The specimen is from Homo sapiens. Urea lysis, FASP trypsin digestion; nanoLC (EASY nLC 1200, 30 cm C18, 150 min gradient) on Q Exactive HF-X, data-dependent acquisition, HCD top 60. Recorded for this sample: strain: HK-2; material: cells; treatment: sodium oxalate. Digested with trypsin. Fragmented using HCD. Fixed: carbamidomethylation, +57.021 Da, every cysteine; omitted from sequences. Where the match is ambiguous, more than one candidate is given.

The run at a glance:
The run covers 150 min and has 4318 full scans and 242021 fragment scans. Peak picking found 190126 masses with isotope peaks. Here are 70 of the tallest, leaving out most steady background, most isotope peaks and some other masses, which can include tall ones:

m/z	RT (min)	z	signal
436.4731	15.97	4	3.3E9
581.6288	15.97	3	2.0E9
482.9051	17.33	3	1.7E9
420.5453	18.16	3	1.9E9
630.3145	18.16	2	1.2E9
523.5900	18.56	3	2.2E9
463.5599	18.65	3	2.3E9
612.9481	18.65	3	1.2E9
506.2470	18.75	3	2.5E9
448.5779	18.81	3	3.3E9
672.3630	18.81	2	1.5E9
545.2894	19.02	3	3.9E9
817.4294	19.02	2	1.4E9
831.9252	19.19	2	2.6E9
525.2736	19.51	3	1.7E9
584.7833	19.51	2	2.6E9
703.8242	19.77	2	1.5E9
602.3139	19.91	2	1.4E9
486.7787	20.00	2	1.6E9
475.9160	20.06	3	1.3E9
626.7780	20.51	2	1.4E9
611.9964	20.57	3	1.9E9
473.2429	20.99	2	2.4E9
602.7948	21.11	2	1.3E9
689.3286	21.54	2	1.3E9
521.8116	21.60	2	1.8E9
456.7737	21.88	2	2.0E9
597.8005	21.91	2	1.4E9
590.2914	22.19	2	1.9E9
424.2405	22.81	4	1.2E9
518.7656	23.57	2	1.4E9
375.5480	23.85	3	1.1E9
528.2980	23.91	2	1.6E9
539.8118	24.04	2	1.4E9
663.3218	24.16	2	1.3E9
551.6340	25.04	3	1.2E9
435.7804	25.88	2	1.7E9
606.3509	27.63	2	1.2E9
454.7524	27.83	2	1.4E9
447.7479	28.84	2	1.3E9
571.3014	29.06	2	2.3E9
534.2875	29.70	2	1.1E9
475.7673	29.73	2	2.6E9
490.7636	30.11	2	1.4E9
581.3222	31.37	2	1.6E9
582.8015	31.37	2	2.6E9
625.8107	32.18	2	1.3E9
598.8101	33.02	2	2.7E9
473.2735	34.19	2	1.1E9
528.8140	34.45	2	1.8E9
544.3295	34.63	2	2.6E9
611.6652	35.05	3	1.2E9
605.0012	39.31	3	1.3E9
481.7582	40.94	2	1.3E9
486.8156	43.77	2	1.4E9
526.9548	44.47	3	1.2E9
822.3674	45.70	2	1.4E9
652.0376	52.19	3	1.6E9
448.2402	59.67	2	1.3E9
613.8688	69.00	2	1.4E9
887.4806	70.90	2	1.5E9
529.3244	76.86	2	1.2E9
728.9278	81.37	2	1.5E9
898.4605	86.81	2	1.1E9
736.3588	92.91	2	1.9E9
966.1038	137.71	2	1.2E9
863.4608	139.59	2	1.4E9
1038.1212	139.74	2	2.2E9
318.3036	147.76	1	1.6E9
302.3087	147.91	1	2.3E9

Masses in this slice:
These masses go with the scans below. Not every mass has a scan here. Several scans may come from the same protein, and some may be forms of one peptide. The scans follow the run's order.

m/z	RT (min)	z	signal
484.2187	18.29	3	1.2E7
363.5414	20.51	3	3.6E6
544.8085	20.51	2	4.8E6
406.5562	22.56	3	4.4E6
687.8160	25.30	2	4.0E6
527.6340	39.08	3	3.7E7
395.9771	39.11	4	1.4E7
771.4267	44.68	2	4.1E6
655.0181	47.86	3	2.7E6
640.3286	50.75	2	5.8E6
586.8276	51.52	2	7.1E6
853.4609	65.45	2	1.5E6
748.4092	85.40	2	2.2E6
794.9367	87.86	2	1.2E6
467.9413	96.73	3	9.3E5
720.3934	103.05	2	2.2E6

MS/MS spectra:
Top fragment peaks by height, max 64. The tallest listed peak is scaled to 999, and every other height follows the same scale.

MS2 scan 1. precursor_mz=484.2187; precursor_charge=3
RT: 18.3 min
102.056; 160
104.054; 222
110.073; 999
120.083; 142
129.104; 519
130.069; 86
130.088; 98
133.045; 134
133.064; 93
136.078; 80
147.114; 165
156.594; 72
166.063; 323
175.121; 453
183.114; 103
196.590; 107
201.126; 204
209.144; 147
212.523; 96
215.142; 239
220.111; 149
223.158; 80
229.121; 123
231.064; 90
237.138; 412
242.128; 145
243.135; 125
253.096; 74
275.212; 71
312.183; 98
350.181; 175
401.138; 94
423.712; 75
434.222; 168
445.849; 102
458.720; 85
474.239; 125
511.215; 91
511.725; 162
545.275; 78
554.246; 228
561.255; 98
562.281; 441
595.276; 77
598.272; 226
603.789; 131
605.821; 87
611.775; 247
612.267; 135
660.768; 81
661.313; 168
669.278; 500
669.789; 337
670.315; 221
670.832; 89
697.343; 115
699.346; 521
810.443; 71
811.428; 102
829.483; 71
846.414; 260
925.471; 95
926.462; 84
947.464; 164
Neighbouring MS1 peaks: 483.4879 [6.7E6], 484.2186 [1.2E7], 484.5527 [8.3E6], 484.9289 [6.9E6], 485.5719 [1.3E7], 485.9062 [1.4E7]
Interpreted peaks:
  175.121 y1
  434.222 y3
  562.281 y4
  699.346 y5
  350.181 y5++
  846.414 y6
  423.712 y6++
  947.464 y7
  474.239 y7++
  554.246 y8++
  669.278 y10++
  229.121 b2
  660.768 y10-NH3++
  201.126 a2
  110.073 imm. H
  120.083 imm. F
  133.045 imm. C(cam)
First choice: IDDCTFHQCVR (0.99)
From: AP-2 complex subunit mu (AP2M1, Q96CW1)

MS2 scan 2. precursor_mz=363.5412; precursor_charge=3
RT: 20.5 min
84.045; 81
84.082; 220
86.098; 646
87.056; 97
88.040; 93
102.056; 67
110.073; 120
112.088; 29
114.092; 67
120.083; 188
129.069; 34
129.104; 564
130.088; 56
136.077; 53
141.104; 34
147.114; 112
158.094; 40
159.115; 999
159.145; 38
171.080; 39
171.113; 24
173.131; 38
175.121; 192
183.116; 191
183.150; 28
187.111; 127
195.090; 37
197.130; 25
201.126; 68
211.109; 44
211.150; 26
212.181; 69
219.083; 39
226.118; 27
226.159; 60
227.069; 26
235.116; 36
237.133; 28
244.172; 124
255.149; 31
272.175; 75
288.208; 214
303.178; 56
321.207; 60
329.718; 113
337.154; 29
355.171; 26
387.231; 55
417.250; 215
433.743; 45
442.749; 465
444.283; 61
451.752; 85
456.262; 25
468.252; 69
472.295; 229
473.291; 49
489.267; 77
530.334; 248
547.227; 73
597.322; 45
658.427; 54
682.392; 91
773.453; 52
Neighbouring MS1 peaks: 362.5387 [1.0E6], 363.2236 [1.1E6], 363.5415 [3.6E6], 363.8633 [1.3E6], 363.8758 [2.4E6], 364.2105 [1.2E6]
Interpreted peaks:
  175.121 y1
  288.208 y2
  417.250 y3
  530.334 y4
  658.427 y5
  329.718 y5++
  773.453 y6
  387.231 y6++
  451.752 y7++
  187.111 b2
  158.094 y1-NH3
  321.207 y5-NH3++
  442.749 y7-H2O++
  159.115 a2
  84.045 imm. E-H2O
  84.082 imm. K-NH3
  86.098 imm. L/I
  88.040 imm. D
  102.056 imm. E
  112.088 imm. R-NH3
First choice: SVEDKLELR (0.99)
From: THO complex subunit 7 (THOC7, Q6I9Y2)

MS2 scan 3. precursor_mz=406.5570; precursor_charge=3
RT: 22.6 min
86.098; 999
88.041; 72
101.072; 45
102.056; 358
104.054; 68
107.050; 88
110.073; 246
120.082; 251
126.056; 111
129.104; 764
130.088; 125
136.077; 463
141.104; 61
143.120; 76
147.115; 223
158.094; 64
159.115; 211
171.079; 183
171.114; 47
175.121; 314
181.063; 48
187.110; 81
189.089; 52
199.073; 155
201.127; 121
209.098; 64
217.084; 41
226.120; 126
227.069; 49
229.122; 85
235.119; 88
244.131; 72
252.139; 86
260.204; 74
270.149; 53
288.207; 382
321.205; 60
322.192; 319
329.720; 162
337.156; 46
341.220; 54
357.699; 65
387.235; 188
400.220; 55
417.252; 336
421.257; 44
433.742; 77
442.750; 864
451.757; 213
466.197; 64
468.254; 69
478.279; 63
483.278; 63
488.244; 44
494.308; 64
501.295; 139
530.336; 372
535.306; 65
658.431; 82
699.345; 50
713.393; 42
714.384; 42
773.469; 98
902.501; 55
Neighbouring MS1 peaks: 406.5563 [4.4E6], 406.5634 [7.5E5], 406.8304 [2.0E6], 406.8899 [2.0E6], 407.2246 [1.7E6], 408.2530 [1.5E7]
Compared with scan 2, this peptide measures about 129.05 Da heavier. Shared peaks include scan 2's y2, y3, y4, y5, y5++, y6, y6++ and y7++.
Interpreted peaks:
  175.121 y1
  288.207 y2
  417.252 y3
  530.336 y4
  658.431 y5
  329.720 y5++
  773.469 y6
  387.235 y6++
  902.501 y7
  451.757 y7++
  501.295 y8++
  217.084 b2
  158.094 y1-NH3
  400.220 y3-NH3
  321.205 y5-NH3++
  442.750 y7-H2O++
  199.073 b2-H2O
  102.056 a1
  189.089 a2
  159.115 int(SV-CO)
  187.110 int(SV)
  201.127 int(VE-CO)
  229.122 int(VE)
  244.131 int(DK)
  86.098 imm. L/I
  88.041 imm. D
First choice: ESVEDKLELR (0.99)
From: THO complex subunit 7 (THOC7, Q6I9Y2)

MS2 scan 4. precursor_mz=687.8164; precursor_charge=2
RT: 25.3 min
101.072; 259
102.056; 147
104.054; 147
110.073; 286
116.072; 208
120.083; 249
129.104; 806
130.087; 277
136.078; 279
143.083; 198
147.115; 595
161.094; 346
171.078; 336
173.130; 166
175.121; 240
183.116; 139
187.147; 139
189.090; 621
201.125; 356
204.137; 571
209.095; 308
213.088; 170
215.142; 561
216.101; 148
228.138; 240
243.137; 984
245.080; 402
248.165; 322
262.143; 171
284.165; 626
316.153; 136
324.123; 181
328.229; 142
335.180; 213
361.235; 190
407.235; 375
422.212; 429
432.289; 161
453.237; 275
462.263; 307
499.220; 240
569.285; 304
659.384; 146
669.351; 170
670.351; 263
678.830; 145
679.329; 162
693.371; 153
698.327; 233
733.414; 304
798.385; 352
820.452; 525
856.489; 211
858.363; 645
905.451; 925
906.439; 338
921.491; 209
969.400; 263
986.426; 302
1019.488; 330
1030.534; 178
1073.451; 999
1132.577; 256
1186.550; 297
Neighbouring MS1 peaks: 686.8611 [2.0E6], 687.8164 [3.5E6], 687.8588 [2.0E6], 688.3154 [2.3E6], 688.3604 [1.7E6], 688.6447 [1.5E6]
Interpreted peaks:
  147.115 y1
  204.137 y2
  335.180 y3
  422.212 y4
  569.285 y5
  698.327 y6
  858.363 y7
  986.426 y8
  1073.451 y9
  1186.550 y10
  189.090 b2
  129.104 y1-H2O
  130.087 y1-NH3
  969.400 y8-NH3
  171.078 b2-H2O
  284.165 b3-H2O
  161.094 a2
  101.072 imm. Q
  102.056 imm. E
  104.054 imm. M
  120.083 imm. F
First choice: STLSQCEFSMGK (0.99)
From: THO complex subunit 7 (THOC7, Q6I9Y2)

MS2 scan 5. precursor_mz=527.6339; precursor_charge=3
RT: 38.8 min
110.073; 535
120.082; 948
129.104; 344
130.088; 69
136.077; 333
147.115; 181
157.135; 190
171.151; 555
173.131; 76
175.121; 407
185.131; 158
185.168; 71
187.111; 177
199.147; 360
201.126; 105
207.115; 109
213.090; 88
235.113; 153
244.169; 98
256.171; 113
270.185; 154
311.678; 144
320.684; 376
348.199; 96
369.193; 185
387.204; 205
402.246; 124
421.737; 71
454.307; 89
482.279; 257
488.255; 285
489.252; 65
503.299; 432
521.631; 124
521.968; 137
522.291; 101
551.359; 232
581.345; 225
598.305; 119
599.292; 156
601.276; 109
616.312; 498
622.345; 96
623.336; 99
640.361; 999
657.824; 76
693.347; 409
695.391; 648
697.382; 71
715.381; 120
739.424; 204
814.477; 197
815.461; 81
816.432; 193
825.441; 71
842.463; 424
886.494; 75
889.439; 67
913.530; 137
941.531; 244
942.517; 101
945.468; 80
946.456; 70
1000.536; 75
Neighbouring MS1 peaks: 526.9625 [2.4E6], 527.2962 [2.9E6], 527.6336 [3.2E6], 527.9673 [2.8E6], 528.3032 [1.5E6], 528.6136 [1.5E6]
Interpreted peaks:
  175.121 y1
  402.246 y3
  503.299 y4
  640.361 y5
  320.684 y5++
  739.424 y6
  886.494 y7
  1000.536 y8
  369.193 b3
  482.279 b4
  581.345 b5
  695.391 b6
  348.199 b6++
  842.463 b7
  421.737 b7++
  941.531 b8
  622.345 y5-H2O
  623.336 y5-NH3
  311.678 y5-H2O++
  825.441 b7-NH3
  913.530 a8
  521.631 precursor-H2O+++
  213.090 int(PD)
  110.073 imm. H
  120.082 imm. F
  521.968 precursor-H2O+++ isotope
First choice: RPDIVNFVHTNLR (0.99)
From: Large ribosomal subunit protein uL4 (RPL4, P36578)

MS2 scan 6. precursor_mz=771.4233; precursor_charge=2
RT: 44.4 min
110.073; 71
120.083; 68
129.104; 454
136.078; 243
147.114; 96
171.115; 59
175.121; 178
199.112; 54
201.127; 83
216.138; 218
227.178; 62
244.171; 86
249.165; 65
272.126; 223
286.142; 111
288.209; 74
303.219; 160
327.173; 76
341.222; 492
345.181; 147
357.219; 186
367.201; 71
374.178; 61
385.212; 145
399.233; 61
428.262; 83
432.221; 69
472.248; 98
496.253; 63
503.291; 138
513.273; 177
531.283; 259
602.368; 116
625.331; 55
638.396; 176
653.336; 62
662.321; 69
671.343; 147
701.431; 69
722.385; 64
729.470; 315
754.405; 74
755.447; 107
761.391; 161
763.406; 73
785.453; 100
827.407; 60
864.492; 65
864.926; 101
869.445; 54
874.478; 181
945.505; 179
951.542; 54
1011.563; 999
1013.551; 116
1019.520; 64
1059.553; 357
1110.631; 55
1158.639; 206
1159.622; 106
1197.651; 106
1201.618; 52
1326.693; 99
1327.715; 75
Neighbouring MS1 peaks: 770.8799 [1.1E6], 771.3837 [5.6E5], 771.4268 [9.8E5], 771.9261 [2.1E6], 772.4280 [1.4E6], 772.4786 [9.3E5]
Interpreted peaks:
  147.114 y1
  244.171 y2
  341.222 y3
  428.262 y4
  638.396 y6
  785.453 y7
  1011.563 y9
  1110.631 y10
  1197.651 y11
  1326.693 y12
  216.138 b2
  345.181 b3
  432.221 b4
  531.283 b5
  1201.618 b11
  129.104 y1-H2O
  199.112 b2-NH3
  327.173 b3-H2O
  513.273 b5-H2O
  503.291 a5
  671.343 int(PEFPLS)
  120.083 imm. F
First choice: SKESVPEFPLSPPK (0.99)
From: Stathmin (STMN1, P16949)

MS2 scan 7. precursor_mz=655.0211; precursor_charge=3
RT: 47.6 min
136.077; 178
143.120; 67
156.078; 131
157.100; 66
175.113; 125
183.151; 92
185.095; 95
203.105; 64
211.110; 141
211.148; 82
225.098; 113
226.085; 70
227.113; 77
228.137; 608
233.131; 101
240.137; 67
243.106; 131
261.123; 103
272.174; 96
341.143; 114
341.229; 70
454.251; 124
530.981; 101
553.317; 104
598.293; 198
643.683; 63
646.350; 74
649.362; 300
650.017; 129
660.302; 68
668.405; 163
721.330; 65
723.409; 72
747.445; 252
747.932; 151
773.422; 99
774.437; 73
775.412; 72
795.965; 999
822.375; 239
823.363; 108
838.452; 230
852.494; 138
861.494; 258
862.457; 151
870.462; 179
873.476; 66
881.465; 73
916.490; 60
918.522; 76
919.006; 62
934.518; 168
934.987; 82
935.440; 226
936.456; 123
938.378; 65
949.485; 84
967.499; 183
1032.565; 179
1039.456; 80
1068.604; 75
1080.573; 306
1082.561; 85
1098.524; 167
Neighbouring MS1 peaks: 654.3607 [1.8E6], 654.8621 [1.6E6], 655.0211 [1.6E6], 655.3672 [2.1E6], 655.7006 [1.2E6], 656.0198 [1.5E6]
Interpreted peaks:
  775.412 y6
  862.457 y7
  1032.565 y9
  203.105 b2
  185.095 b2-H2O
First choice: TTEATLNSLGISEELKEK (0.60); alternatively other (0.40)
From: Tyrosine-protein kinase receptor UFO (AXL, P30530), if the peptide is right

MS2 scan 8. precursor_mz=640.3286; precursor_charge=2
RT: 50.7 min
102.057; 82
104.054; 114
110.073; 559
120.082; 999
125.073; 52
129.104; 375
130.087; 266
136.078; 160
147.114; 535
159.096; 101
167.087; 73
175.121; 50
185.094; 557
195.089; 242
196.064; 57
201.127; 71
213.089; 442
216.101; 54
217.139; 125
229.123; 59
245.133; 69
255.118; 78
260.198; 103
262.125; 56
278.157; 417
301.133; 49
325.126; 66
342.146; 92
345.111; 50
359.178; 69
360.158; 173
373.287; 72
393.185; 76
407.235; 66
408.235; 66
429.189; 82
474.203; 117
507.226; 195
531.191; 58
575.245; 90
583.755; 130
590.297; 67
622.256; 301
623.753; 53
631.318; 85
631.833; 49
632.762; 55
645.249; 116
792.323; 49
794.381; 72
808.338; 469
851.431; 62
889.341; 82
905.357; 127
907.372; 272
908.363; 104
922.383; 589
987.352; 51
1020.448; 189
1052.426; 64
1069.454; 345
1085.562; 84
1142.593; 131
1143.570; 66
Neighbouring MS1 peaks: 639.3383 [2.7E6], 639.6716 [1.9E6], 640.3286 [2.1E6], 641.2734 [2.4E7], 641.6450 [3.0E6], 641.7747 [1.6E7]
Interpreted peaks: nothing assigned
First choice: no confident match

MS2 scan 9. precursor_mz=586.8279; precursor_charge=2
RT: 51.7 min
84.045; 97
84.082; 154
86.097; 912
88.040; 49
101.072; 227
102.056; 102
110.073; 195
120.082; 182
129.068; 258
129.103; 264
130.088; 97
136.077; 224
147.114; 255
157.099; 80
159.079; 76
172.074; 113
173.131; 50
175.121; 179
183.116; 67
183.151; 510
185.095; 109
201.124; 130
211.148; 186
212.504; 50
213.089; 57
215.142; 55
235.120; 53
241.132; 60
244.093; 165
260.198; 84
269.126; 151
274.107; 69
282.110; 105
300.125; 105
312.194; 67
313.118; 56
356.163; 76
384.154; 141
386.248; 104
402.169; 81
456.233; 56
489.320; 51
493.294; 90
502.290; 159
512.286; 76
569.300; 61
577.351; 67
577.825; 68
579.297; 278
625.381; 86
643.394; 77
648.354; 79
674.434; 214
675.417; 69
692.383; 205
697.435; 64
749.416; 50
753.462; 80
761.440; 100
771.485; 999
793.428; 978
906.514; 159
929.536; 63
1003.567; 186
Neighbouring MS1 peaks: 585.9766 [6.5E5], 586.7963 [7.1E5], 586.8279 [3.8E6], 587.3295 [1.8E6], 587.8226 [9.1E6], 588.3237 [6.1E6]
Interpreted peaks:
  147.114 y1
  260.198 y2
  674.434 y6
  771.485 y7
  386.248 y7++
  929.536 y9
  129.068 b2
  244.093 b3
  402.169 b5
  129.103 y1-H2O
  130.088 y1-NH3
  384.154 b5-H2O
  101.072 a2
  577.825 precursor-H2O++
  274.107 int(DGT)
  625.381 int(PPGFLL)
  84.082 imm. K-NH3
  86.097 imm. L/I
  88.040 imm. D
  120.082 imm. F
First choice: GADGTPPGFLLK (0.99)
From: Mitochondrial 2-oxoglutarate/malate carrier protein (SLC25A11, Q02978)

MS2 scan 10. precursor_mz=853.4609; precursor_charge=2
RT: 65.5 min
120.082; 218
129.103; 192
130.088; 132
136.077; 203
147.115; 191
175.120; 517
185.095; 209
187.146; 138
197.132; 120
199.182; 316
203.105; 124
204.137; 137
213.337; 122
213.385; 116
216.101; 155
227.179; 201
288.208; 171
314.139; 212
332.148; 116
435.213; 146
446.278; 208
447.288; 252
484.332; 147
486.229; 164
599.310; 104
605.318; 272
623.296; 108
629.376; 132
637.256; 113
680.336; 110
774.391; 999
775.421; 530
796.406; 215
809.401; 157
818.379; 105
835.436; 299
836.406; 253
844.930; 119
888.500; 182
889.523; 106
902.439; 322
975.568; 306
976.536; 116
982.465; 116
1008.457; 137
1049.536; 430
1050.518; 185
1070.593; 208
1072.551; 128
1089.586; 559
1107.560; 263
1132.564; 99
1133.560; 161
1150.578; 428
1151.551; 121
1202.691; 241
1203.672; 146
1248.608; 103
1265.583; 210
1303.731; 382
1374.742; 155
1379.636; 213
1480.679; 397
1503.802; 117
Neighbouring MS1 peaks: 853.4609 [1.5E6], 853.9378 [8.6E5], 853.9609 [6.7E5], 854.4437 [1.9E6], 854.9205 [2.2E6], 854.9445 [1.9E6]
Interpreted peaks:
  147.115 y1
  605.318 y5
  775.421 y7
  888.500 y8
  1089.586 y10
  1202.691 y11
  1303.731 y12
  1374.742 y13
  1503.802 y14
  203.105 b2
  332.148 b3
  818.379 b8
  129.103 y1-H2O
  130.088 y1-NH3
  1072.551 y10-NH3
  185.095 b2-H2O
  314.139 b3-H2O
  486.229 b5-H2O
  599.310 b6-H2O
  844.930 precursor-NH3++
First choice: TTEATLNSLGISEELK (0.99)
From: Tyrosine-protein kinase receptor UFO (AXL, P30530)

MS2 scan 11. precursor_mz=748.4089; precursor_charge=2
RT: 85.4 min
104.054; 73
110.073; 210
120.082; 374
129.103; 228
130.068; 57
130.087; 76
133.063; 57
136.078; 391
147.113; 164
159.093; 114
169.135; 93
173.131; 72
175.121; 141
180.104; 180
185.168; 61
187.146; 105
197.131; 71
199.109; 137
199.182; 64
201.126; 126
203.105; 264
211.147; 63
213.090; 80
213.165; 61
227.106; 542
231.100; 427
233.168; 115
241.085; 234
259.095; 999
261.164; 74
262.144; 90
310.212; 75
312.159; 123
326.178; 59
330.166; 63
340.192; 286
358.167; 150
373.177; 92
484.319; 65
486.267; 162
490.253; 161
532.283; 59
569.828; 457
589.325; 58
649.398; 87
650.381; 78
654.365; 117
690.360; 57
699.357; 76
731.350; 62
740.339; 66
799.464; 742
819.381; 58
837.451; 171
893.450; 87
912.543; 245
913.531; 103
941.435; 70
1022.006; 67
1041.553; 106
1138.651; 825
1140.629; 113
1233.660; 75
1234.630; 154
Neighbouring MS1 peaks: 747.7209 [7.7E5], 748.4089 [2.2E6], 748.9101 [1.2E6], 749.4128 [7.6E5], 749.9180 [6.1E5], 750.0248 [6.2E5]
Interpreted peaks:
  147.113 y1
  262.144 y2
  490.253 y4
  589.325 y5
  799.464 y7
  912.543 y8
  1138.651 y10
  569.828 y10++
  259.095 b2
  358.167 b3
  129.103 y1-H2O
  130.087 y1-NH3
  373.177 y3-H2O
  241.085 b2-H2O
  231.100 a2
  330.166 a3
  169.135 int(VP-CO)
  197.131 int(VP)
  199.109 int(PE-CO)
  211.147 int(LP)
  227.106 int(PE)
  340.192 int(PEL)
  649.398 int(PELPLV)
First choice: EEVPELPLVVEDK (0.99)
From: Large ribosomal subunit protein uL4 (RPL4, P36578)

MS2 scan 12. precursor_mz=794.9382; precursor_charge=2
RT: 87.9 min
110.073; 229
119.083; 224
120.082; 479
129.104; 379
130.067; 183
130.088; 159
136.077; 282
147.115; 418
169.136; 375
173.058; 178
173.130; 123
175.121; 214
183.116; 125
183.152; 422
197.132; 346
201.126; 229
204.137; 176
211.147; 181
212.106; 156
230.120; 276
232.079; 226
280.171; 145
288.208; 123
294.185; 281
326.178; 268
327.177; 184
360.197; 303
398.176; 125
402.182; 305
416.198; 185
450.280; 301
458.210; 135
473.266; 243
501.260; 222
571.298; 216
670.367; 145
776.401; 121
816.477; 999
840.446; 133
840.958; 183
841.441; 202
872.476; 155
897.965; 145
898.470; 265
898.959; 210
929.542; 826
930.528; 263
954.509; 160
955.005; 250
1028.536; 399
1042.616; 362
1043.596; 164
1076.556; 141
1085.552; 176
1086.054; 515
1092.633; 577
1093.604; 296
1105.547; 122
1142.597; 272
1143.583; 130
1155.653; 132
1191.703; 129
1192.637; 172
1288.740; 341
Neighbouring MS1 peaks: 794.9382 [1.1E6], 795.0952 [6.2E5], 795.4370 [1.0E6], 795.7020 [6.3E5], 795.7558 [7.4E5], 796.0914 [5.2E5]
Interpreted peaks:
  147.115 y1
  816.477 y7
  929.542 y8
  1092.633 y9
  1191.703 y10
  1288.740 y11
  173.058 b2
  398.176 b4
  129.104 y1-H2O
  130.088 y1-NH3
  360.197 int(PVY)
  571.298 int(PTQML)
  670.367 int(PTQMLV)
  136.077 imm. Y
First choice: GDQPVYLPTQMLVK (0.99)
From: Tyrosine-protein kinase receptor UFO (AXL, P30530)

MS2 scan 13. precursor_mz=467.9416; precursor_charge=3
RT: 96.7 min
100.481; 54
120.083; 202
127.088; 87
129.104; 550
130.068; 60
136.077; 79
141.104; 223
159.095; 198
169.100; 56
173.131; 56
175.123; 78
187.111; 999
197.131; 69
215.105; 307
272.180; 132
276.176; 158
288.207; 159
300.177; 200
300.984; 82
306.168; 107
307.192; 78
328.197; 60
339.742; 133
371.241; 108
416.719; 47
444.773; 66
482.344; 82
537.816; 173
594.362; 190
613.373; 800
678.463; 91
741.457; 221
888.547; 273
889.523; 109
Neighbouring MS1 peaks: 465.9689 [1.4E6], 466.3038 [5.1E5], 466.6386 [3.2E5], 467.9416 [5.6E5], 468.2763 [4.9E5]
Interpreted peaks:
  175.123 y1
  288.207 y2
  613.373 y5
  307.192 y5++
  741.457 y6
  371.241 y6++
  888.547 y7
  444.773 y7++
  537.816 y8++
  594.362 y9++
  215.105 b2
  328.197 b3
  187.111 a2
  197.131 int(PV)
  272.180 int(LW-CO)
  276.176 int(FK)
  300.177 int(LW)
  120.083 imm. F
  159.095 imm. W
First choice: DVLWFKPVELR (0.99)
From: Pre-rRNA-processing protein TSR1 homolog (TSR1, Q2NL82)

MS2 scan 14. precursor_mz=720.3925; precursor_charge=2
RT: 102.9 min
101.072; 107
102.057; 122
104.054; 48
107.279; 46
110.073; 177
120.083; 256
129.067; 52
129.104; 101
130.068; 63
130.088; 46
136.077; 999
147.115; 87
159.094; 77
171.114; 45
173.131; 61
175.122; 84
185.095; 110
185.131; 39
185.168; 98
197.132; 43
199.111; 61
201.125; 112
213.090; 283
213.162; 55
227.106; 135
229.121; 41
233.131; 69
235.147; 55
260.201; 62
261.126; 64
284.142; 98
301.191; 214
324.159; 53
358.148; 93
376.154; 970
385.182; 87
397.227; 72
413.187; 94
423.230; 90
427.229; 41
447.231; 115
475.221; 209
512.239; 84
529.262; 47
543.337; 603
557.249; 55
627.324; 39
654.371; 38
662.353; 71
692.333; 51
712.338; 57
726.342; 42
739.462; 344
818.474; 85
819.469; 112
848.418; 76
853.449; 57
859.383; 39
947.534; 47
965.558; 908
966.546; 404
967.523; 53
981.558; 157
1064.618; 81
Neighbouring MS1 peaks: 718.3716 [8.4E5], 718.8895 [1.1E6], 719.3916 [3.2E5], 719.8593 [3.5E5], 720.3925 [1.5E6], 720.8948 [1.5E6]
Interpreted peaks:
  147.115 y1
  260.201 y2
  543.337 y4
  739.462 y6
  965.558 y8
  1064.618 y9
  213.090 b2
  376.154 b3
  475.221 b4
  129.104 y1-H2O
  130.088 y1-NH3
  947.534 y8-H2O
  654.371 y11-NH3++
  358.148 b3-H2O
  185.095 a2
  447.231 a4
  197.132 int(VP)
  199.111 int(PE-CO)
  227.106 int(PE)
  233.131 int(PY-CO)
  261.126 int(PY)
  284.142 int(PW)
  324.159 int(PEP)
  397.227 int(PWL)
  423.230 int(VPEP)
  102.057 imm. E
  136.077 imm. Y
  159.094 imm. W
First choice: DPYVPEPVPWLK (0.99)
From: Pre-rRNA-processing protein TSR1 homolog (TSR1, Q2NL82)

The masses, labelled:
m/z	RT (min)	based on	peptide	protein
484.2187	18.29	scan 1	IDDCTFHQCVR	AP2M1
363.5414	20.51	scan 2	SVEDKLELR	THOC7
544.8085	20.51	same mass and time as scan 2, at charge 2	SVEDKLELR	THOC7
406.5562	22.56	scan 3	ESVEDKLELR	THOC7
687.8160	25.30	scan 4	STLSQCEFSMGK	THOC7
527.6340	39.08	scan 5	RPDIVNFVHTNLR	RPL4
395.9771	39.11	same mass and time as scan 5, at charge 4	RPDIVNFVHTNLR	RPL4
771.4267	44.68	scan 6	SKESVPEFPLSPPK	STMN1
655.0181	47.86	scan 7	TTEATLNSLGISEELKEK (uncertain)	AXL, if the peptide is right
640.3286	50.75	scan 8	unknown	-
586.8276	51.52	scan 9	GADGTPPGFLLK	SLC25A11
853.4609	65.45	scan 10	TTEATLNSLGISEELK	AXL
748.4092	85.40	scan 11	EEVPELPLVVEDK	RPL4
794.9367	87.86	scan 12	GDQPVYLPTQMLVK	AXL
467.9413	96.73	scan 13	DVLWFKPVELR	TSR1
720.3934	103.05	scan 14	DPYVPEPVPWLK	TSR1

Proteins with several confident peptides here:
- Scans 2, 3 and 4: 3 peptides of THO complex subunit 7 (THOC7, Q6I9Y2). These scans cover residues 55-66 and 154-163 of its 204 residues.
- Scans 5 and 11: 2 peptides of Large ribosomal subunit protein uL4 (RPL4, P36578). These scans cover residues 33-45 and 145-157 of its 427 residues.
- Scans 10 and 12: 2 peptides of Tyrosine-protein kinase receptor UFO (AXL, P30530). These scans cover residues 508-523 and 638-651 of its 894 residues. Scan 7 may belong here too.
- Scans 13 and 14: 2 peptides of Pre-rRNA-processing protein TSR1 homolog (TSR1, Q2NL82). These scans cover residues 722-732 and 780-791 of its 804 residues.